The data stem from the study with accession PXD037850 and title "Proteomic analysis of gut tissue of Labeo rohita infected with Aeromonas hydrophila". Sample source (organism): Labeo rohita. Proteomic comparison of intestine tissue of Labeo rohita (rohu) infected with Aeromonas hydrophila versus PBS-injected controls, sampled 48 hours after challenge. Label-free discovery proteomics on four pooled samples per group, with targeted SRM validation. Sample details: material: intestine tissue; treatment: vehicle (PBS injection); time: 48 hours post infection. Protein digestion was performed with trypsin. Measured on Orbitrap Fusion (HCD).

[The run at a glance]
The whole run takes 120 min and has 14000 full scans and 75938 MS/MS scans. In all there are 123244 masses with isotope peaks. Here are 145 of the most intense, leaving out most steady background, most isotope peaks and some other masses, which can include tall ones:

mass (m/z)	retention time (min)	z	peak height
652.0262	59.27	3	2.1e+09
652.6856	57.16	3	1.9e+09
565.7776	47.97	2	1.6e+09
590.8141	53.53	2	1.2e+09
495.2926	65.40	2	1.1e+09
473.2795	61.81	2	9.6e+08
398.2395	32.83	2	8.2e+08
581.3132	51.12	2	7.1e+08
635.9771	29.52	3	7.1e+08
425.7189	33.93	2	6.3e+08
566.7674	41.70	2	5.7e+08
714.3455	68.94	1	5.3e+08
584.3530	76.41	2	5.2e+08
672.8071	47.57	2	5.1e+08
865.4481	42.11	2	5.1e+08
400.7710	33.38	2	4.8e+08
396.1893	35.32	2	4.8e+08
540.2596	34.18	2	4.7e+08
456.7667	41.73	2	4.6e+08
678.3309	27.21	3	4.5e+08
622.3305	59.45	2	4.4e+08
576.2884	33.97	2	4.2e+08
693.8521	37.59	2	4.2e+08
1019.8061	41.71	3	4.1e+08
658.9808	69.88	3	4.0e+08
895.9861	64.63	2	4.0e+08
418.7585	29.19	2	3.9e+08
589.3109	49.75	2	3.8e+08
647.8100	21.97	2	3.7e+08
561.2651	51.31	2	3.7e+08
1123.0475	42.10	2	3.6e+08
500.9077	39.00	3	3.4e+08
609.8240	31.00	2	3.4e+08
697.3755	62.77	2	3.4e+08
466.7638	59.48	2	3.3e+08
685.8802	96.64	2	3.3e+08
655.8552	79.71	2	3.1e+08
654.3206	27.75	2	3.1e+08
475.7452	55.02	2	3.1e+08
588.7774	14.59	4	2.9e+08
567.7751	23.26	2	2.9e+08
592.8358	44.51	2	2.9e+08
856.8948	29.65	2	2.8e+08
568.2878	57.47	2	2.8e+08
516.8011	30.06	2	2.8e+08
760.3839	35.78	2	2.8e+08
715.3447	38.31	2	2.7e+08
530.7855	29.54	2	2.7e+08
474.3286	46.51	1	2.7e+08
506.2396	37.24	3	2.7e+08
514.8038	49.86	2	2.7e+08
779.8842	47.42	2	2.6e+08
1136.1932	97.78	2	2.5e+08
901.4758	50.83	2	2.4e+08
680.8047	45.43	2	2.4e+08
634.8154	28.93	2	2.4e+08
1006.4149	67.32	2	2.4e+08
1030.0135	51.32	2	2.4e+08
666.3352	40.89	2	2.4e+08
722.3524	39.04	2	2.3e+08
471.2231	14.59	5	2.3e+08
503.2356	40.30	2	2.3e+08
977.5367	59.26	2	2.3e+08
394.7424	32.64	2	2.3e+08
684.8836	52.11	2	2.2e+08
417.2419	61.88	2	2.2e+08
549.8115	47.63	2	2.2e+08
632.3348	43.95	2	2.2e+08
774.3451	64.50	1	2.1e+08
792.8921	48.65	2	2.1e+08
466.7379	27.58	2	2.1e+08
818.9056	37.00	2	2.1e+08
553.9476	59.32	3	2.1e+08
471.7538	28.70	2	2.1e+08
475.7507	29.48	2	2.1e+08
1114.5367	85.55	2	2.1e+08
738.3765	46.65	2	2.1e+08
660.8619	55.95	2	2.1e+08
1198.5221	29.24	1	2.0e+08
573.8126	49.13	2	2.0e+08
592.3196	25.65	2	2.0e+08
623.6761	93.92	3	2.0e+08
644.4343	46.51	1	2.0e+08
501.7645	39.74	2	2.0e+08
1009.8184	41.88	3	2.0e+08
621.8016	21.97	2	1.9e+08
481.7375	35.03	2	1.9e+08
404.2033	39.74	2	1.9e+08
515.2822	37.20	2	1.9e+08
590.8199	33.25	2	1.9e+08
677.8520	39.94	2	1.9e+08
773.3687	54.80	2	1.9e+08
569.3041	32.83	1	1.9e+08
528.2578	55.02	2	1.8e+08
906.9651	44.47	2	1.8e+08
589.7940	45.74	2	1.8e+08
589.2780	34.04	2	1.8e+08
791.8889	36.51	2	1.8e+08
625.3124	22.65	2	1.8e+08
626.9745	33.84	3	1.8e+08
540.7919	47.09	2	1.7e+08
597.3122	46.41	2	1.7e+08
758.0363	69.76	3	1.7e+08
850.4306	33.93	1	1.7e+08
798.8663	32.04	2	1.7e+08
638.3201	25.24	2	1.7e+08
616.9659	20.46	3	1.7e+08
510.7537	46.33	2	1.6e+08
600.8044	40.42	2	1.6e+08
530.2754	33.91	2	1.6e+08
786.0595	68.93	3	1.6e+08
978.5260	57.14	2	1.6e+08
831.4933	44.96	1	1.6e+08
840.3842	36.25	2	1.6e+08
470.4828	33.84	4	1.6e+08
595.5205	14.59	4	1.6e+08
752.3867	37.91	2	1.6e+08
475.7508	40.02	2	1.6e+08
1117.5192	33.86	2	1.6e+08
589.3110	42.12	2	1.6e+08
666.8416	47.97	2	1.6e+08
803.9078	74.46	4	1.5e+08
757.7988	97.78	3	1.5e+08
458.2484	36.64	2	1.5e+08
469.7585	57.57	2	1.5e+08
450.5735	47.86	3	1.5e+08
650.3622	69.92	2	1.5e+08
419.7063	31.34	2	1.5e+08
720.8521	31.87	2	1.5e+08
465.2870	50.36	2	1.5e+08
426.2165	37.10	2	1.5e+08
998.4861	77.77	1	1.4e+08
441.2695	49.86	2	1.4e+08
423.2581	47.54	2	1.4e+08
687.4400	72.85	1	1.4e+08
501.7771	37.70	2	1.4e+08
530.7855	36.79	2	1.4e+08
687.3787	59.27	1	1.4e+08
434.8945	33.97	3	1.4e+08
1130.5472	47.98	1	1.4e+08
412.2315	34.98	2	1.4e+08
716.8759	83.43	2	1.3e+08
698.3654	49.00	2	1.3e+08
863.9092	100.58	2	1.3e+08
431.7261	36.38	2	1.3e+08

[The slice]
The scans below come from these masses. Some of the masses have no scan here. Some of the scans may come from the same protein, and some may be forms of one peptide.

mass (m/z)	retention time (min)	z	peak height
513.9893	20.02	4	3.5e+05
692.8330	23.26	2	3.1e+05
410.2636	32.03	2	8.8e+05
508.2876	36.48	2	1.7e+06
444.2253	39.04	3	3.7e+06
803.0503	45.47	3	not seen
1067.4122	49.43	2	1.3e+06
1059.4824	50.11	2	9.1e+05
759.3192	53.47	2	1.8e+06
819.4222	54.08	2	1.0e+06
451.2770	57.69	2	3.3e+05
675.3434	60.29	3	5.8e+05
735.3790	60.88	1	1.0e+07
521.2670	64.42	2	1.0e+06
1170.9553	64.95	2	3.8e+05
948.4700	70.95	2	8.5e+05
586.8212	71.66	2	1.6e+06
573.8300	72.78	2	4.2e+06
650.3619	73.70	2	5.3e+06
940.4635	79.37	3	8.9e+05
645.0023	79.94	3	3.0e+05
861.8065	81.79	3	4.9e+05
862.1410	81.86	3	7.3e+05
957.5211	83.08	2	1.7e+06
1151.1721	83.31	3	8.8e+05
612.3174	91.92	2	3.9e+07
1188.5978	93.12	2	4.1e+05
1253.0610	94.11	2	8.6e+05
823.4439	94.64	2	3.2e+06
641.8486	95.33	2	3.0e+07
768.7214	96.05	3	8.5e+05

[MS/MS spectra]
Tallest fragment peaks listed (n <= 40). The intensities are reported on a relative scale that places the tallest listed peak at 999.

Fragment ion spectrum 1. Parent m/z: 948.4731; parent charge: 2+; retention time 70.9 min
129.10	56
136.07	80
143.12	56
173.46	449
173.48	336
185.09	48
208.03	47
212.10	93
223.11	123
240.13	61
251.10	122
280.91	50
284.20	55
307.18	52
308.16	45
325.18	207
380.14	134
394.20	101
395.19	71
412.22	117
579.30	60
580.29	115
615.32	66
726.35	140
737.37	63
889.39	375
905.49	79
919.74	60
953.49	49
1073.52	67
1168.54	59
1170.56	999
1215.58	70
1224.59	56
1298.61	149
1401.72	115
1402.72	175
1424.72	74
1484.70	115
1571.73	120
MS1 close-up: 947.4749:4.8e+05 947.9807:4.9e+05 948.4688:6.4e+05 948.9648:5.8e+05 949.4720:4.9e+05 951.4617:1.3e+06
Peak assignments: [(212.10, "b2"), (307.18, "b3-18"), (308.16, "b3-17"), (325.18, "b3"), (394.20, "b4-18"), (395.19, "b4-17"), (412.22, "b4"), (580.29, "b5-18"), (726.35, "b6"), (889.39, "y8"), (1073.52, "y10"), (1170.56, "y11"), (1298.61, "y12"), (1484.70, "y13"), (1571.73, "y14")]
Hits:
  NPLSWQPALPETSGENR - 90%
Source protein: Signal peptidase complex subunit 1 (ROHU_012197, A0A498LIS4)

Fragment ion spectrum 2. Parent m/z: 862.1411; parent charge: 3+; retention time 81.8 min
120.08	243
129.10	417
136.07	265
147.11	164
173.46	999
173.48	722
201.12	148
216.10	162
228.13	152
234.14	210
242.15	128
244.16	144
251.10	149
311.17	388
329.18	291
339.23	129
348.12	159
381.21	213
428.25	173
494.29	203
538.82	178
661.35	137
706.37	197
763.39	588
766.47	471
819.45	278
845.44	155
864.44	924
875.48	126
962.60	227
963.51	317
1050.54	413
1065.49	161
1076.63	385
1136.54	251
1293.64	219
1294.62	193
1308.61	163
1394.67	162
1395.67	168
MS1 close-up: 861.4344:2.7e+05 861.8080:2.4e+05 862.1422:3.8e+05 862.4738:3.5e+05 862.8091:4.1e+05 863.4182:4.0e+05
Peak assignments: [(120.08, "imm(F)"), (129.10, "y1-18"), (147.11, "y1"), (201.12, "int(SL)"), (216.10, "b3"), (228.13, "int(NL)"), (234.14, "y2"), (311.17, "b4-18"), (329.18, "b4"), (339.23, "int(KPL)"), (381.21, "y3"), (428.25, "b5"), (494.29, "y4"), (538.82, "b11^2"), (706.37, "y6"), (763.39, "y7"), (766.47, "b8"), (864.44, "y8"), (962.60, "b10"), (963.51, "y9"), (1050.54, "y10"), (1076.63, "b11"), (1293.64, "y12"), (1394.67, "y13"), (1395.67, "y13 M+1")]
Hits:
  GASLVKPLPVNLTDQSVTGPDLFSK at M+1 - 99%
Source protein: Tyrosine-protein phosphatase non-receptor type 23 (H4Q32_006277, A0ABQ8LQL0)

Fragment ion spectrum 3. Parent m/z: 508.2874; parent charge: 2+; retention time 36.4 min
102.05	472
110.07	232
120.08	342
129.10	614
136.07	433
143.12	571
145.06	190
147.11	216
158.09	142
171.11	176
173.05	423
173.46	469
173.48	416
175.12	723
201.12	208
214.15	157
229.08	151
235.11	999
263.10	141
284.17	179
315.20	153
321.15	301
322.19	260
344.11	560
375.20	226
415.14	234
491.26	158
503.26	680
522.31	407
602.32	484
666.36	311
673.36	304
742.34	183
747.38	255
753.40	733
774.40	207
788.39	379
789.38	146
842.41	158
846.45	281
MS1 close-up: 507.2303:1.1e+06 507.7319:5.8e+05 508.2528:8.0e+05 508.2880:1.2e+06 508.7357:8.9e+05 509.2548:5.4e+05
Peak assignments: nothing assigned
Hits: unassigned

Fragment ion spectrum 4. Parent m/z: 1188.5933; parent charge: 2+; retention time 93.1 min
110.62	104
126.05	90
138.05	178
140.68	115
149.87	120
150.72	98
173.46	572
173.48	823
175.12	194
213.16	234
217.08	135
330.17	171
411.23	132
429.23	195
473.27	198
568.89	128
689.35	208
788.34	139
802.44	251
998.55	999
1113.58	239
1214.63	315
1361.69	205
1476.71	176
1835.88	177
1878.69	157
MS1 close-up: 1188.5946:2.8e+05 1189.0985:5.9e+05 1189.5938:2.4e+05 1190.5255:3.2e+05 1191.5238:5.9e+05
Peak assignments: [(175.12, "y1"), (213.16, "b2"), (217.08, "int(SE)"), (429.23, "b4"), (473.27, "y4"), (689.35, "y6"), (802.44, "y7"), (998.55, "y9"), (1113.58, "y10"), (1214.63, "y11"), (1361.69, "y12"), (1476.71, "y13")]
Hits:
  LVSELTEQDFTDPVLTDALNR - 90%
Source protein: RUN and SH3 domain-containing 1 isoform X2 (ROHU_010104, A0A498M085)

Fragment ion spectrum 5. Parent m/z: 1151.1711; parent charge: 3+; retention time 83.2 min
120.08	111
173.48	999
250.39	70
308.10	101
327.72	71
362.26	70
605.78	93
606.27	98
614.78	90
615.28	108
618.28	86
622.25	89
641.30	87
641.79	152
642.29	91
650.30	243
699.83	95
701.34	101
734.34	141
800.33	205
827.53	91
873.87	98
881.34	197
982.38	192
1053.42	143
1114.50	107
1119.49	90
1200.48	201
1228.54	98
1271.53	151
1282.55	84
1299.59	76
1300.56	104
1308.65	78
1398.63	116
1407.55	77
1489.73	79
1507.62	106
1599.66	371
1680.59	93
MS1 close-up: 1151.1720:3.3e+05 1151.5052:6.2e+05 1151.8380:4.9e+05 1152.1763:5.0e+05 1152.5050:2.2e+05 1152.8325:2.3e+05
Peak assignments: [(120.08, "imm(F)"), (308.10, "int(C(cam)F)"), (605.78, "b11-18^2"), (606.27, "b11-17^2"), (614.78, "b11^2"), (615.28, "b11^2 M+1"), (622.25, "y5"), (641.30, "b12-18^2"), (641.79, "b12-17^2"), (650.30, "b12^2"), (699.83, "b13^2"), (800.33, "y16^2"), (873.87, "y17^2"), (881.34, "y8"), (982.38, "y9"), (1053.42, "y10"), (1114.50, "b10"), (1200.48, "y11"), (1228.54, "b11"), (1271.53, "y12"), (1282.55, "b12-17"), (1299.59, "b12"), (1398.63, "b13"), (1599.66, "y16")]
Hits:
  QTFVGHESDINAVC(cam)FFPSGSAFATGSDDATC(cam)R - 90%
Source protein: Guanine nucleotide-binding protein G(I)/G(S)/G(T) subunit beta-2 (H4Q32_002774, A0ABQ8MQN0)

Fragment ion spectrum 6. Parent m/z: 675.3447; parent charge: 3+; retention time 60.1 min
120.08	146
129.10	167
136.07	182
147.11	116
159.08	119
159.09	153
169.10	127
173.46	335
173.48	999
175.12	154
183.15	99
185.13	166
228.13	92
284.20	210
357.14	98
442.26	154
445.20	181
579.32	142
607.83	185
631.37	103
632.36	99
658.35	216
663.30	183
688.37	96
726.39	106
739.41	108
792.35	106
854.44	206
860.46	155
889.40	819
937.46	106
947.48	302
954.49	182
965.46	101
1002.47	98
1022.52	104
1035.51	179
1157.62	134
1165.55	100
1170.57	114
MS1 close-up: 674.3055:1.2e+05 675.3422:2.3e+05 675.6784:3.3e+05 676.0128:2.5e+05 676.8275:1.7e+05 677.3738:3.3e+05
Against scan 1, the neutral mass is about 128.08 Da heavier. Recurring here: scan 1's y8 and y11. Shifted by that mass: that scan's b6 to 854.44 (b7 here).
Peak assignments: [(159.09, "imm(W)"), (175.12, "y1"), (445.20, "y8^2"), (607.83, "b11-18^2"), (663.30, "y6"), (726.39, "b6"), (792.35, "y7"), (854.44, "b7"), (889.40, "y8"), (1002.47, "y9"), (1022.52, "b9"), (1170.57, "y11")]
Hits:
  KNPLSWQPALPETSGENR - 90%
Source protein: Signal peptidase complex subunit 1 (ROHU_012197, A0A498LIS4)

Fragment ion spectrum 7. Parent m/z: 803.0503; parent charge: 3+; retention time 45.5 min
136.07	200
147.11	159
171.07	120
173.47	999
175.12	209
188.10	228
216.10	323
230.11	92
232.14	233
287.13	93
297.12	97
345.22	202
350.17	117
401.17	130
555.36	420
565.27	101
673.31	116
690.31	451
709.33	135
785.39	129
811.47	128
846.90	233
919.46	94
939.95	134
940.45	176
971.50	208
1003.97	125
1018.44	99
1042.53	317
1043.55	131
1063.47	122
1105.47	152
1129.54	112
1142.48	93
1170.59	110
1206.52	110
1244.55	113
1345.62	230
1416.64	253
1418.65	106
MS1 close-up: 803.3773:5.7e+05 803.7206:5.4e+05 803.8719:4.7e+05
Peak assignments: [(136.07, "imm(Y)"), (147.11, "y1"), (188.10, "a2"), (216.10, "b2"), (287.13, "int(TNA)"), (350.17, "int(SVY)"), (401.17, "b4"), (565.27, "y10^2"), (673.31, "y12^2"), (846.90, "y15^2"), (939.95, "y17^2"), (940.45, "y17^2 M+1"), (1003.97, "y18^2"), (1042.53, "y9"), (1129.54, "y10"), (1244.55, "y11"), (1345.62, "y12"), (1416.64, "y13")]
Hits:
  NTNAQSVYIATDSESHTAEIQK - 90%
Source protein: GDP-fucose protein O-fucosyltransferase 1 (ROHU_030191, A0A498M0R9)
Further peaks fit a co-eluting peptide: GSMC(cam)QAC(cam)QQPILGR [z=2] - y1 175.12, y2 232.14, y3 345.22, y5 555.36, y7 811.47, y8 971.50

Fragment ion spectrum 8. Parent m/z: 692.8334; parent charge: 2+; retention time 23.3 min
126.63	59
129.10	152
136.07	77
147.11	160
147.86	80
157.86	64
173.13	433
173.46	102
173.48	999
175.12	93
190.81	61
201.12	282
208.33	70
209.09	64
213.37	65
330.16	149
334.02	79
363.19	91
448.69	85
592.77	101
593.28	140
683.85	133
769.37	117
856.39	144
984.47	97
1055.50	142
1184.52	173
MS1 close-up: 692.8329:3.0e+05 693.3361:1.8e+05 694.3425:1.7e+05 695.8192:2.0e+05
Peak assignments: [(129.10, "y1-18"), (136.07, "imm(Y)"), (147.11, "y1"), (173.13, "a2"), (201.12, "b2"), (330.16, "b3"), (363.19, "y3"), (592.77, "y10^2"), (593.28, "y10^2 M+1"), (769.37, "y6"), (856.39, "y7"), (984.47, "y8"), (1055.50, "y9"), (1184.52, "y10")]
Hits:
  SLEAQSDKYSEK - 99%
Source protein: Ras-related protein SEC4 (ROHU_021686, A0A498N908)

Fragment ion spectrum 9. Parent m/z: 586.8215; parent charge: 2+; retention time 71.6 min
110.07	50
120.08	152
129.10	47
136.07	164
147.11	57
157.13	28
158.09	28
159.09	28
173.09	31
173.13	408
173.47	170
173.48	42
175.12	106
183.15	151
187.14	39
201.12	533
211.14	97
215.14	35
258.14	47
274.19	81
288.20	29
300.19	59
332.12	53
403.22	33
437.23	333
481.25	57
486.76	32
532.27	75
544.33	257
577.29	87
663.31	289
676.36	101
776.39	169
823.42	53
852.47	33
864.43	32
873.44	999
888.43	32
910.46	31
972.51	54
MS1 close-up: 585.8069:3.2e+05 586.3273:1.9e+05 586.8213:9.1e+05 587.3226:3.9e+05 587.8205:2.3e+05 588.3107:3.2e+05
Peak assignments: [(158.09, "y1-17"), (173.13, "a2"), (175.12, "y1"), (183.15, "int(PL-28)"), (201.12, "b2"), (211.14, "int(PL)"), (274.19, "y2"), (300.19, "b3"), (403.22, "y3"), (437.23, "y7^2"), (486.76, "y8^2"), (532.27, "y4"), (663.31, "y5"), (776.39, "y6"), (873.44, "y7"), (972.51, "y8")]
Hits:
  SLVPLMEEVR - 99%
Source protein: Mitochondrial (ROHU_031115, A0A498LQL0)

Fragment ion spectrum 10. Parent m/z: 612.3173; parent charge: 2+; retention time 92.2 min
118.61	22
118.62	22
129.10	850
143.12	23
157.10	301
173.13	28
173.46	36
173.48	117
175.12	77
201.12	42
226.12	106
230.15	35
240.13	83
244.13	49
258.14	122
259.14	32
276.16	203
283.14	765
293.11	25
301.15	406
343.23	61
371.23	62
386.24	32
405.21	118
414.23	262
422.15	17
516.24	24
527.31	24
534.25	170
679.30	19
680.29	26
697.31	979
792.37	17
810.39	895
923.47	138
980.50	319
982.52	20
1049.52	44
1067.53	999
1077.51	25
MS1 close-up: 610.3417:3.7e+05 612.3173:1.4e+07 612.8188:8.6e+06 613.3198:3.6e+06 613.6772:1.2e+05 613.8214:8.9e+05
Peak assignments: nothing assigned
Hits: no confident match

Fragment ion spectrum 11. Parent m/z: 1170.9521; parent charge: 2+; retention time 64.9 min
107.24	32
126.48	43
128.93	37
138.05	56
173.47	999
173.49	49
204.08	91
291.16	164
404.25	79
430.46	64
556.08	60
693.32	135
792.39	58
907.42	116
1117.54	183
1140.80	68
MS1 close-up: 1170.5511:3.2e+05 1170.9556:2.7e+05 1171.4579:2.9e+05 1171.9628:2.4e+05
Peak assignments: [(291.16, "y3"), (404.25, "y4"), (693.32, "y6"), (792.39, "y7"), (907.42, "y8"), (1117.54, "y10")]
Hits:
  DNDTGC(cam)C(cam)GDNDPIDVC(cam)EIGSK - 90%
Source protein: inorganic diphosphatase (H4Q32_009301, A0ABQ8M6Q2)

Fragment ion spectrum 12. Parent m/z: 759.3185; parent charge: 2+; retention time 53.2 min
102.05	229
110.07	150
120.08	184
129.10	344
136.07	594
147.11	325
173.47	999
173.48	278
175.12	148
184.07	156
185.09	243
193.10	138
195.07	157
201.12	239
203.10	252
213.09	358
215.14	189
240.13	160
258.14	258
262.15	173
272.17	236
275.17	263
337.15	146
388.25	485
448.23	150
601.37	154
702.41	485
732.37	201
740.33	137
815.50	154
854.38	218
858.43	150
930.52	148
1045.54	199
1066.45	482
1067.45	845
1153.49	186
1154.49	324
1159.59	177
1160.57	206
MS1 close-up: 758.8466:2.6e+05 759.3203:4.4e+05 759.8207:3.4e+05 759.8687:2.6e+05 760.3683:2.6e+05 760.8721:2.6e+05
Peak assignments: [(102.05, "imm(E)"), (136.07, "imm(Y)"), (175.12, "y1"), (184.07, "b3-18"), (262.15, "y2"), (448.23, "y3"), (740.33, "y5"), (854.38, "y6"), (1066.45, "y8"), (1153.49, "y9")]
Hits:
  GSGYSPDNYEWSR - 99%
Source protein: Mitochondrial (ROHU_031115, A0A498LQL0)

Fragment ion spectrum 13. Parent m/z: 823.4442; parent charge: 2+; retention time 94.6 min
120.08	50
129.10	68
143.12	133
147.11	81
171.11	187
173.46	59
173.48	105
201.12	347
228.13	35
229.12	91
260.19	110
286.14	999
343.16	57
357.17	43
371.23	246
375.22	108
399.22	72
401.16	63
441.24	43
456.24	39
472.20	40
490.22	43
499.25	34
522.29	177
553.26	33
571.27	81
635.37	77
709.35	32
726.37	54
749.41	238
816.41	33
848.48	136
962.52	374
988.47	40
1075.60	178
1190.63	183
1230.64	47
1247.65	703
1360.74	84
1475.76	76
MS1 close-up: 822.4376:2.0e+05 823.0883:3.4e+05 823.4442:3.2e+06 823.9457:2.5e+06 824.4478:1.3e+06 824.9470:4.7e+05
Peak assignments: [(120.08, "imm(F)"), (129.10, "y1-18"), (143.12, "a2"), (147.11, "y1"), (171.11, "b2"), (201.12, "int(DI-28)"), (228.13, "int(IN)"), (229.12, "int(DI)"), (260.19, "y2"), (286.14, "b3"), (343.16, "int(DIN)"), (357.17, "int(ADIG)"), (371.23, "a4"), (375.22, "y3"), (399.22, "b4"), (401.16, "int(DIGD)"), (441.24, "int(INVN)"), (456.24, "b5"), (490.22, "int(NLFD)"), (522.29, "y4"), (553.26, "b6-18"), (571.27, "b6"), (635.37, "y5"), (749.41, "y6"), (848.48, "y7"), (962.52, "y8"), (1075.60, "y9"), (1190.63, "y10"), (1247.65, "y11"), (1360.74, "y12"), (1475.76, "y13")]
Hits:
  VADIGDINVNLFDLK - 99%
Source protein: Mitochondrial (ROHU_031115, A0A498LQL0)

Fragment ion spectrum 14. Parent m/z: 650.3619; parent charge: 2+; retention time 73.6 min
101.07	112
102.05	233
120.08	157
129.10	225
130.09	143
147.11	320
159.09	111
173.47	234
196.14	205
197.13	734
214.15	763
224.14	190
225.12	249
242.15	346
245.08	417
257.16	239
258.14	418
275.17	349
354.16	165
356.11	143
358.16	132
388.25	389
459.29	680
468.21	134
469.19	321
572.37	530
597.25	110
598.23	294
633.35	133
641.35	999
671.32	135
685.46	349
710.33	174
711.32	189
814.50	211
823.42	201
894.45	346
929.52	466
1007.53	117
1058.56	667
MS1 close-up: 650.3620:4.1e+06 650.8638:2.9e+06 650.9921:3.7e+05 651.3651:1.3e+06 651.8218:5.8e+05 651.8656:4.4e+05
Peak assignments: [(101.07, "a1"), (102.05, "imm(E)"), (129.10, "y1-18"), (130.09, "y1-17"), (147.11, "y1"), (214.15, "a2"), (224.14, "b2-18"), (225.12, "b2-17"), (242.15, "b2"), (245.08, "int(ED)"), (257.16, "y2-18"), (258.14, "y2-17"), (275.17, "y2"), (354.16, "b3-17"), (358.16, "int(LED)"), (388.25, "y3"), (459.29, "y4"), (468.21, "b4-18"), (469.19, "b4-17"), (572.37, "y5"), (597.25, "b5-18"), (598.23, "b5-17"), (641.35, "p-18^2"), (685.46, "y6"), (710.33, "b6-18"), (711.32, "b6-17"), (814.50, "y7"), (823.42, "b7-18"), (894.45, "b8-18"), (929.52, "y8"), (1007.53, "b9-18"), (1058.56, "y9")]
Hits:
  QLEDELLALQK - 99%
Source protein: Ras-related protein SEC4 (ROHU_021686, A0A498N908)

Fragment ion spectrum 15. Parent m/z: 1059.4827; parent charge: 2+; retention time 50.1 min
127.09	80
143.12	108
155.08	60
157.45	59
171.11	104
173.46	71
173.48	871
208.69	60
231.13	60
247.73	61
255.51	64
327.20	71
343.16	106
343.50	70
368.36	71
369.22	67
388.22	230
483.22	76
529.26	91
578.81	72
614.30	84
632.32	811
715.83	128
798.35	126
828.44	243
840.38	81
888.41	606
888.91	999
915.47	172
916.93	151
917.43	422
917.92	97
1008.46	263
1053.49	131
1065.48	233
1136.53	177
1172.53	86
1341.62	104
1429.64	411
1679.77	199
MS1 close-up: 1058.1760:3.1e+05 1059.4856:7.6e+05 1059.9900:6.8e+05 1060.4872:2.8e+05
Peak assignments: [(143.12, "a2"), (171.11, "b2"), (529.26, "b6"), (614.30, "y6-18"), (632.32, "y6"), (828.44, "y8"), (915.47, "y9"), (1429.64, "y14")]
Hits:
  AVVDGSC(cam)PC(cam)GEASPVPSSVDK - 90%
Source protein: a variant or close relative of inorganic diphosphatase (H4Q32_009301, A0ABQ8M6Q2)

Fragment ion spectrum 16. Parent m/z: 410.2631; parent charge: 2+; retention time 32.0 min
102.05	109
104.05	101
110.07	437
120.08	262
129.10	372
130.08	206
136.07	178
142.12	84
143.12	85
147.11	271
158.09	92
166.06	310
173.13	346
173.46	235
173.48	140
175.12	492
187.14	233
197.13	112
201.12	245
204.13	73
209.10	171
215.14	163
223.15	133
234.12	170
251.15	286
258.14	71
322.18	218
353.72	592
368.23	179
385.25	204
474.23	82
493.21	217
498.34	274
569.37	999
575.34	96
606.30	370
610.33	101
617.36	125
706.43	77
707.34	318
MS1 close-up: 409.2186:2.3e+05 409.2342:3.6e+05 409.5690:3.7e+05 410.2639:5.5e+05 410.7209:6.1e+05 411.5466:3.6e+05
Peak assignments: [(110.07, "imm(H)"), (158.09, "y1-17"), (175.12, "y1"), (209.10, "int(HA)"), (223.15, "a2"), (251.15, "b2"), (322.18, "b3"), (353.72, "y6^2"), (368.23, "y3-17"), (385.25, "y3"), (498.34, "y4"), (569.37, "y5"), (706.43, "y6")]
Hits:
  IHAIPLR - 99%
Source protein: Guanine nucleotide-binding protein G(I)/G(S)/G(T) subunit beta-2 (H4Q32_002774, A0ABQ8MQN0)

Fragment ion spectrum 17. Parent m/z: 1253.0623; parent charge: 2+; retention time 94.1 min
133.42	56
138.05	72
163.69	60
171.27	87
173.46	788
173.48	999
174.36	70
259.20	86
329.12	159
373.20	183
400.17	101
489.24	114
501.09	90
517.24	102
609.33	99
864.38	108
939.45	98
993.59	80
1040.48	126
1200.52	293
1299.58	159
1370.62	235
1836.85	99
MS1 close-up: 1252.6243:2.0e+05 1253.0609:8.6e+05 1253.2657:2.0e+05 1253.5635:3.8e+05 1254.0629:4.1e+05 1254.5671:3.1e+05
Peak assignments: [(329.12, "b3-18"), (517.24, "b5"), (609.33, "y5"), (939.45, "y8"), (1040.48, "y9"), (1200.52, "y10"), (1299.58, "y11"), (1370.62, "y12")]
Hits:
  VSC(cam)LGVTDDGMAVC(cam)TGSWDSFLK - 90%
Source protein: Guanine nucleotide-binding protein G(I)/G(S)/G(T) subunit beta-2 (H4Q32_002774, A0ABQ8MQN0)

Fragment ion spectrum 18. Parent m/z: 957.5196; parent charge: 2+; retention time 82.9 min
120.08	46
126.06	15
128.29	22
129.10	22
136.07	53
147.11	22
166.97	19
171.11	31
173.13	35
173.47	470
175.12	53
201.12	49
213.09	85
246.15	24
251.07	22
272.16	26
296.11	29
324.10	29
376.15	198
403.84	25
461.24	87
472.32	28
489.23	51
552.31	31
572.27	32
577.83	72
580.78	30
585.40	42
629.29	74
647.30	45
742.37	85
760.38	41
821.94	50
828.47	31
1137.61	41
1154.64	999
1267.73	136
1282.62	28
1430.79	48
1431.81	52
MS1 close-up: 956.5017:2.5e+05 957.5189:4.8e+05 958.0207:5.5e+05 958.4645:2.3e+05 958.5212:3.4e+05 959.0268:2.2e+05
Peak assignments: [(136.07, "imm(Y)"), (171.11, "b2"), (175.12, "y1"), (213.09, "int(PD)"), (246.15, "y2"), (272.16, "b3"), (376.15, "int(PDY)"), (472.32, "y4"), (489.23, "int(PDYL)"), (577.83, "y10^2"), (585.40, "y5"), (629.29, "b6-18"), (647.30, "b6"), (742.37, "b7-18"), (760.38, "b7"), (821.94, "y14^2"), (1137.61, "y10-17"), (1154.64, "y10"), (1267.73, "y11"), (1430.79, "y12")]
Hits:
  LGTPDYLPTQQDILLAR - 99%
Source protein: Guanine nucleotide-binding subunit alpha-13 (ROHU_015836, A0A498NM83)

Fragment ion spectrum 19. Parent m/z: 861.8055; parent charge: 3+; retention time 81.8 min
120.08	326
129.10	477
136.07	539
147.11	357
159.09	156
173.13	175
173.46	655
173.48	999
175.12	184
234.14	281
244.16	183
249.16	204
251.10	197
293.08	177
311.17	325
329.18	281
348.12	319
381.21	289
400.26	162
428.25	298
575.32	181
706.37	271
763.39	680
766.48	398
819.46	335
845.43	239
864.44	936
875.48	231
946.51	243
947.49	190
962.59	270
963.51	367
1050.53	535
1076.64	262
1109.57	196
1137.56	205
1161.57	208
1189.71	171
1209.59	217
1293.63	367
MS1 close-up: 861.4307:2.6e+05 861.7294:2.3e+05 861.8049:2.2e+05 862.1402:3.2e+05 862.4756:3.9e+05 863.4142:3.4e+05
Peak assignments: [(120.08, "imm(F)"), (129.10, "y1-18"), (147.11, "y1"), (234.14, "y2"), (311.17, "b4-18"), (329.18, "b4"), (381.21, "y3"), (428.25, "b5"), (706.37, "y6"), (763.39, "y7"), (766.48, "b8"), (864.44, "y8"), (962.59, "b10"), (963.51, "y9"), (1050.53, "y10"), (1076.64, "b11"), (1161.57, "y11-17"), (1189.71, "b12"), (1293.63, "y12")]
Hits:
  GASLVKPLPVNLTDQSVTGPDLFSK - 99%
Source protein: Tyrosine-protein phosphatase non-receptor type 23 (H4Q32_006277, A0ABQ8LQL0)

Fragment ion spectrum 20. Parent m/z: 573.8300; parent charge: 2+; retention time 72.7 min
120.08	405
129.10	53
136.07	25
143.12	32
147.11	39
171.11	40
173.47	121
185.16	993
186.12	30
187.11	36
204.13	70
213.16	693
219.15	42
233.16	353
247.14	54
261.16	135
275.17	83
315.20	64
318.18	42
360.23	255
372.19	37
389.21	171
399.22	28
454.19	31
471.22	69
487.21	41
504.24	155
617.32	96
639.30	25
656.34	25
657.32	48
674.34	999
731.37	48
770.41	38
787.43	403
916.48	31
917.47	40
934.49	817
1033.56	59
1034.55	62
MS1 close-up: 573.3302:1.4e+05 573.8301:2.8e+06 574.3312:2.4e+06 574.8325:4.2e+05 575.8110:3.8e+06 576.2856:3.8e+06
Peak assignments: [(120.08, "imm(F)"), (129.10, "y1-18"), (143.12, "int(LG-28)"), (147.11, "y1"), (171.11, "int(LG)"), (185.16, "a2"), (186.12, "y2-18"), (187.11, "y2-17"), (204.13, "y2"), (213.16, "b2"), (219.15, "int(VF-28)"), (233.16, "int(FL-28)"), (247.14, "int(VF)"), (261.16, "int(FL)"), (275.17, "y3"), (318.18, "int(FLG)"), (360.23, "b3"), (372.19, "y4-17"), (389.21, "y4"), (399.22, "int(LGLD)"), (487.21, "y5-17"), (504.24, "y5"), (617.32, "y6"), (656.34, "y7-18"), (657.32, "y7-17"), (674.34, "y7"), (770.41, "y8-17"), (787.43, "y8"), (916.48, "y9-18"), (917.47, "y9-17"), (934.49, "y9"), (1033.56, "y10")]
Hits:
  LVFLGLDNAGK - 85%
  IVFLGLDNAGK - 15%
The I/L forms fit the peaks equally well.
Source protein: inorganic diphosphatase (H4Q32_009301, A0ABQ8M6Q2)

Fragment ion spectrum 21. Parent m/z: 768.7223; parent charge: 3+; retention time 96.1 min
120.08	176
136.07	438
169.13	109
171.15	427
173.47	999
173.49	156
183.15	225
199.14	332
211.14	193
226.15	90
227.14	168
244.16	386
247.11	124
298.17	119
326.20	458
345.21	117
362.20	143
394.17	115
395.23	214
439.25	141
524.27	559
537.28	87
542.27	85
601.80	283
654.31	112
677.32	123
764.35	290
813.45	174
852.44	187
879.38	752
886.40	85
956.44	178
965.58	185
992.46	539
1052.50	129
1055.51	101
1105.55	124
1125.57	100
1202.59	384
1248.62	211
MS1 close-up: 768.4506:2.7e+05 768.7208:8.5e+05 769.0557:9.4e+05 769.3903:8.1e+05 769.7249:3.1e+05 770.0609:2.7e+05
Peak assignments: [(120.08, "imm(F)"), (169.13, "a2"), (537.28, "y5"), (956.44, "b10"), (1052.50, "y9"), (1055.51, "b11"), (1248.62, "y11")]
Hits:
  VPMAASQEAAVPVTWIDAFSGR at M+1 - 60%
Source protein: Tyrosine-protein phosphatase non-receptor type 23 (H4Q32_006277, A0ABQ8LQL0), if the peptide is right

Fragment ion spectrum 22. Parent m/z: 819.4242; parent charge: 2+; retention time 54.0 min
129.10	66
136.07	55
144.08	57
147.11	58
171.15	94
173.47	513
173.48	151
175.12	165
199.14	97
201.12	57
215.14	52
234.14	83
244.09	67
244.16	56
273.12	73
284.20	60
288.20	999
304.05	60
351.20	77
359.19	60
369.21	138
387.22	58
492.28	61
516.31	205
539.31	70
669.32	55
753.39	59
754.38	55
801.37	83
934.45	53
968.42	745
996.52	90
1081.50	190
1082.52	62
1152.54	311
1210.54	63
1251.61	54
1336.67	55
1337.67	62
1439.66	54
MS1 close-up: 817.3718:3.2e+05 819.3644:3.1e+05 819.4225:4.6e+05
Peak assignments: [(129.10, "y1-18"), (136.07, "imm(Y)"), (147.11, "y1"), (171.15, "a2"), (199.14, "b2"), (234.14, "y2"), (284.20, "int(VAL)"), (359.19, "int(STVA)"), (369.21, "b4-18"), (387.22, "b4"), (539.31, "b6-18"), (669.32, "y6"), (968.42, "y9"), (1081.50, "y10"), (1152.54, "y11"), (1251.61, "y12")]
Hits:
  VVSTVALPSDTGYNSK - 99%
Source protein: Olfactomedin-4-like protein (ROHU_023801, A0A498MZI4)

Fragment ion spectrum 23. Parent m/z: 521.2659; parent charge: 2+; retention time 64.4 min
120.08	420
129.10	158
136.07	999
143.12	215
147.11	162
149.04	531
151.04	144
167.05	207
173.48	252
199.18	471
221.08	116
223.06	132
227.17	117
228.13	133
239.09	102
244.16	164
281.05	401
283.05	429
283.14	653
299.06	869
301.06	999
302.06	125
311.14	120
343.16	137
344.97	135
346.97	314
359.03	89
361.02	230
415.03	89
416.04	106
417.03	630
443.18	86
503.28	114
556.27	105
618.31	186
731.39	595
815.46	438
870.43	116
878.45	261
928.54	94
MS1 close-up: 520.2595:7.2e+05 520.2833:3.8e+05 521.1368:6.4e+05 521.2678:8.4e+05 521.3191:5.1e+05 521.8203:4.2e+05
Peak assignments: [(120.08, "imm(F)"), (129.10, "y1-18"), (136.07, "imm(Y)"), (147.11, "y1"), (283.14, "a2"), (311.14, "b2"), (343.16, "int(LDN)"), (503.28, "y4"), (618.31, "y5"), (731.39, "y6"), (878.45, "y7")]
Hits:
  YFLDNLEK - 99%
Source protein: Guanine nucleotide-binding subunit alpha-13 (ROHU_015836, A0A498NM83)

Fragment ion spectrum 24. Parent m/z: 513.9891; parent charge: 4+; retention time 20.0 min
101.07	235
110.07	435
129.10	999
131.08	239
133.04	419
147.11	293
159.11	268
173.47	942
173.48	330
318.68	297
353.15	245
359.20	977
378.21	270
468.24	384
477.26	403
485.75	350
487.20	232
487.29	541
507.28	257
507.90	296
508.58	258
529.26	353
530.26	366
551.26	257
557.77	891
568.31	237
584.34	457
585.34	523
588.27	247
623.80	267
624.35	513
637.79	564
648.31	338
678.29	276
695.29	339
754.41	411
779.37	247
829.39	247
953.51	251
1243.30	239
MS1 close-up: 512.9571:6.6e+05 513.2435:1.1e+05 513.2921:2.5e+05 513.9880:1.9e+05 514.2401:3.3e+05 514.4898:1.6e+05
Peak assignments: [(101.07, "imm(Q)"), (110.07, "imm(H)"), (133.04, "imm(C(cam))"), (353.15, "int(HQS)"), (359.20, "y3"), (485.75, "y8^2"), (487.29, "y4"), (529.26, "y9^2"), (551.26, "b5"), (557.77, "y10^2"), (624.35, "y5"), (637.79, "y11^2"), (695.29, "y12^2"), (779.37, "b7")]
Hits:
  TPHQSLDC(cam)GSSC(cam)VHKPSR - 99%
Source protein: Disks large-associated protein 4 (H4Q32_015389, A0ABQ8LFE5)

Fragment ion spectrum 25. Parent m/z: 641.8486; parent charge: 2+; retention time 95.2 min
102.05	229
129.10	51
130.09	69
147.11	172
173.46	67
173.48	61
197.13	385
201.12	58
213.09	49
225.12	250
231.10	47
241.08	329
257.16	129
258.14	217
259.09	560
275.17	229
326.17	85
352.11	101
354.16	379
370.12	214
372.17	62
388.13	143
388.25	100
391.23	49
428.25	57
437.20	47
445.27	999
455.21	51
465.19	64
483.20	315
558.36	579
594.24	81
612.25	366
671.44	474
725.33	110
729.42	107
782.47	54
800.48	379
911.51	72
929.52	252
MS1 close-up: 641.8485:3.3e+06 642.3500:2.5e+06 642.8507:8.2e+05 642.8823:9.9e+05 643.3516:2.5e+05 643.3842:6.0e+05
Peak assignments: [(102.05, "imm(E)"), (129.10, "y1-18"), (130.09, "y1-17"), (147.11, "y1"), (197.13, "a2"), (225.12, "b2"), (257.16, "y2-18"), (258.14, "y2-17"), (275.17, "y2"), (326.17, "a3"), (354.16, "b3"), (372.17, "int(LEE)"), (388.25, "y3"), (455.21, "a4"), (465.19, "b4-18"), (483.20, "b4"), (782.47, "y7-18"), (800.48, "y7"), (911.51, "y8-18"), (929.52, "y8")]
Hits:
  (pyro)-QLEEDLLALQK - 55%
  (pyro)-QLEDELLALQK - 15%
The peaks leave doubt about the order of one residue pair.

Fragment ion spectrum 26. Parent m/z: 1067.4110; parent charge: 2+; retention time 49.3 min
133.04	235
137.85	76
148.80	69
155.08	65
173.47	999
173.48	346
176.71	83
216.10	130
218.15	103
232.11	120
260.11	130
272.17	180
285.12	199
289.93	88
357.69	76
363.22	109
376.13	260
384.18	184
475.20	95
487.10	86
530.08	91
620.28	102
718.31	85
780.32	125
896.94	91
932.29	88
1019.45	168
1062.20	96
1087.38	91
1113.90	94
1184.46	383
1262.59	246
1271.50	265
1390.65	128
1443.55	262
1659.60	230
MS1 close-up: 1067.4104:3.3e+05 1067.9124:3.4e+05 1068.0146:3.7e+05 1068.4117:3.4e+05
Peak assignments: [(133.04, "imm(C(cam))"), (216.10, "b2"), (218.15, "y2"), (376.13, "b3"), (475.20, "b4"), (620.28, "y6"), (780.32, "y7"), (1184.46, "y10"), (1271.50, "y11"), (1443.55, "y13"), (1659.60, "y15")]
Hits:
  NTC(cam)VSEGDSPFC(cam)C(cam)SADEAK - 99%
Source protein: inorganic diphosphatase (H4Q32_009301, A0ABQ8M6Q2)

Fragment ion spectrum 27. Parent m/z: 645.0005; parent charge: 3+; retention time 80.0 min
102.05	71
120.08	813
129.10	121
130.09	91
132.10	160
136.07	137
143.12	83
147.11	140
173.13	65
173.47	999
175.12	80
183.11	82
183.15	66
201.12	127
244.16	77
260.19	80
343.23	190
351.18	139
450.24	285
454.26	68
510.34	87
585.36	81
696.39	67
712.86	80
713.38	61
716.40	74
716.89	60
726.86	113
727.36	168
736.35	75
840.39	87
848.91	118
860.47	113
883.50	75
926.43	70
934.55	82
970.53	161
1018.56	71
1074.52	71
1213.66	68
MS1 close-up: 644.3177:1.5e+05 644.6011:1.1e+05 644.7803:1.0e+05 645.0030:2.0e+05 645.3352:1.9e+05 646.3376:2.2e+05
Peak assignments: [(102.05, "imm(E)"), (120.08, "imm(F)"), (129.10, "y1-18"), (130.09, "y1-17"), (136.07, "imm(Y)"), (147.11, "y1"), (343.23, "y3"), (351.18, "b3"), (450.24, "b4"), (454.26, "y4-18"), (585.36, "y5"), (696.39, "y6-17"), (860.47, "y7"), (926.43, "b8")]
Hits:
  NVHVPYSEFFQLEPVK - 90%
Source protein: GDP-fucose protein O-fucosyltransferase 1 (ROHU_030191, A0A498M0R9)

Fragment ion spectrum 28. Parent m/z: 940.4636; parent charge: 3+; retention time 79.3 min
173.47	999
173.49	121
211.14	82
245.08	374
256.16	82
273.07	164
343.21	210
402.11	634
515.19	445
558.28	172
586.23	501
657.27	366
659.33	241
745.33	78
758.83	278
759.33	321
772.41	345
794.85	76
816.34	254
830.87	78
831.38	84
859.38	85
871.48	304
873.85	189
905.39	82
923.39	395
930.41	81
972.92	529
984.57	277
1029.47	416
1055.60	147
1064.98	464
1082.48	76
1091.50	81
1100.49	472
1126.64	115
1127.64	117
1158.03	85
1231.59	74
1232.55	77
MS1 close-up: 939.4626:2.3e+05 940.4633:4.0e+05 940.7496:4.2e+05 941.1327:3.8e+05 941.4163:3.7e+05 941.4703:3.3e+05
Peak assignments: nothing assigned
Hits: not identified

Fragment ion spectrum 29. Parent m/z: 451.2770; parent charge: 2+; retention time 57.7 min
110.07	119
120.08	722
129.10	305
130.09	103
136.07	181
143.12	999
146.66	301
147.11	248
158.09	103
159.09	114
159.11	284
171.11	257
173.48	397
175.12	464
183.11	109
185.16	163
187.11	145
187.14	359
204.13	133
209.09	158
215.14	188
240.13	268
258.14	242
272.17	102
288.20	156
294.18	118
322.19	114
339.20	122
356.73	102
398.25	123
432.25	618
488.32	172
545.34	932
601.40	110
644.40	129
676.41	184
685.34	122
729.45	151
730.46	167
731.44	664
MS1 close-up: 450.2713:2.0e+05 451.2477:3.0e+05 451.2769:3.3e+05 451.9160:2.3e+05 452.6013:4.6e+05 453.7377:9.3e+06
Peak assignments: [(143.12, "a2"), (158.09, "y1-17"), (159.11, "int(SV-28)"), (171.11, "b2"), (175.12, "y1"), (187.11, "int(SV)"), (240.13, "b3-18"), (258.14, "b3"), (288.20, "y2"), (339.20, "b4-18"), (432.25, "y4"), (545.34, "y5"), (644.40, "y6"), (731.44, "y7")]
Hits:
  GLSVIGSLR - 99%
Source protein: RUN and SH3 domain-containing 1 isoform X2 (ROHU_010104, A0A498M085)

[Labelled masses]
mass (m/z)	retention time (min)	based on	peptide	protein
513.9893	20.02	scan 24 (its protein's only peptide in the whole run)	TPHQSLDC(cam)GSSC(cam)VHKPSR	Disks large-associated protein 4 (A0ABQ8LFE5) (rests on one peptide)
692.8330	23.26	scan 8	SLEAQSDKYSEK	Ras-related protein SEC4 (A0A498N908)
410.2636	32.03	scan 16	IHAIPLR	Guanine nucleotide-binding protein G(I)/G(S)/G(T) subunit beta-2 (A0ABQ8MQN0)
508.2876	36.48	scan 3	no label	-
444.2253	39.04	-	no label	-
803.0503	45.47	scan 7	NTNAQSVYIATDSESHTAEIQK	GDP-fucose protein O-fucosyltransferase 1 (A0A498M0R9)
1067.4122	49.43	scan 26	NTC(cam)VSEGDSPFC(cam)C(cam)SADEAK	inorganic diphosphatase (A0ABQ8M6Q2)
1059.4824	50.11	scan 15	AVVDGSC(cam)PC(cam)GEASPVPSSVDK	a variant or close relative of inorganic diphosphatase (A0ABQ8M6Q2)
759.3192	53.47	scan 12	GSGYSPDNYEWSR	Mitochondrial (A0A498LQL0)
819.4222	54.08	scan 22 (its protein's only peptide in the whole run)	VVSTVALPSDTGYNSK	Olfactomedin-4-like protein (A0A498MZI4) (rests on one peptide)
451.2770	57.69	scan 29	GLSVIGSLR	RUN and SH3 domain-containing 1 isoform X2 (A0A498M085)
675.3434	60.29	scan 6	KNPLSWQPALPETSGENR	Signal peptidase complex subunit 1 (A0A498LIS4)
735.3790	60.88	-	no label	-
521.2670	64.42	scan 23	YFLDNLEK	Guanine nucleotide-binding subunit alpha-13 (A0A498NM83)
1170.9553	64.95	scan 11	DNDTGC(cam)C(cam)GDNDPIDVC(cam)EIGSK	inorganic diphosphatase (A0ABQ8M6Q2)
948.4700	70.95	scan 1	NPLSWQPALPETSGENR	Signal peptidase complex subunit 1 (A0A498LIS4)
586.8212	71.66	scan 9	SLVPLMEEVR	Mitochondrial (A0A498LQL0)
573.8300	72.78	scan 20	LVFLGLDNAGK	inorganic diphosphatase (A0ABQ8M6Q2)
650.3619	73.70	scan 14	QLEDELLALQK	Ras-related protein SEC4 (A0A498N908)
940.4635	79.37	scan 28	no label	-
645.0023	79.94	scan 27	NVHVPYSEFFQLEPVK	GDP-fucose protein O-fucosyltransferase 1 (A0A498M0R9)
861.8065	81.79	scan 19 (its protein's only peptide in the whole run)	GASLVKPLPVNLTDQSVTGPDLFSK	Tyrosine-protein phosphatase non-receptor type 23 (A0ABQ8LQL0) (rests on one peptide)
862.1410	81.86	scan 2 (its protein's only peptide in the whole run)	GASLVKPLPVNLTDQSVTGPDLFSK at M+1	Tyrosine-protein phosphatase non-receptor type 23 (A0ABQ8LQL0) (rests on one peptide)
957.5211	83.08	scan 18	LGTPDYLPTQQDILLAR	Guanine nucleotide-binding subunit alpha-13 (A0A498NM83)
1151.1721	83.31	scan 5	QTFVGHESDINAVC(cam)FFPSGSAFATGSDDATC(cam)R	Guanine nucleotide-binding protein G(I)/G(S)/G(T) subunit beta-2 (A0ABQ8MQN0)
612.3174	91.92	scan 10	no label	-
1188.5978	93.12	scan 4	LVSELTEQDFTDPVLTDALNR	RUN and SH3 domain-containing 1 isoform X2 (A0A498M085)
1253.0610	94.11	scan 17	VSC(cam)LGVTDDGMAVC(cam)TGSWDSFLK	Guanine nucleotide-binding protein G(I)/G(S)/G(T) subunit beta-2 (A0ABQ8MQN0)
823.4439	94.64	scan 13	VADIGDINVNLFDLK	Mitochondrial (A0A498LQL0)
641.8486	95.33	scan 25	(pyro)-QLEEDLLALQK (uncertain)	-
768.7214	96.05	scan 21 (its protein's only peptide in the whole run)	VPMAASQEAAVPVTWIDAFSGR at M+1 (uncertain)	Tyrosine-protein phosphatase non-receptor type 23 (A0ABQ8LQL0), if the peptide is right (rests on one peptide)

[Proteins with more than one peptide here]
- Scans 1 and 6: 2 peptides of Signal peptidase complex subunit 1 (ROHU_012197, A0A498LIS4). These scans cover residues 72-89 of its 102 residues.
- Scans 4 and 29: 2 peptides of RUN and SH3 domain-containing 1 isoform X2 (ROHU_010104, A0A498M085). These scans cover residues 15-35 and 52-60 of its 2122 residues.
- Scans 5, 16 and 17: 3 peptides of Guanine nucleotide-binding protein G(I)/G(S)/G(T) subunit beta-2 (H4Q32_002774, A0ABQ8MQN0). These scans cover residues 90-96, 220-251 and 315-337 of its 340 residues.
- Scans 7 and 27: 2 peptides of GDP-fucose protein O-fucosyltransferase 1 (ROHU_030191, A0A498M0R9). These scans cover residues 87-102 and 305-326 of its 395 residues.
- Scans 8 and 14: 2 peptides of Ras-related protein SEC4 (ROHU_021686, A0A498N908). These scans cover residues 38-48 and 183-194 of its 400 residues.
- Scans 9, 12 and 13: 3 peptides of Mitochondrial (ROHU_031115, A0A498LQL0). These scans cover residues 133-147, 238-250 and 266-275 of its 364 residues.
- Scans 11, 15, 20 and 26: 4 peptides of inorganic diphosphatase (H4Q32_009301, A0ABQ8M6Q2) or of its close relatives.
- Scans 18 and 23: 2 peptides of Guanine nucleotide-binding subunit alpha-13 (ROHU_015836, A0A498NM83). These scans cover residues 109-133 of its 310 residues.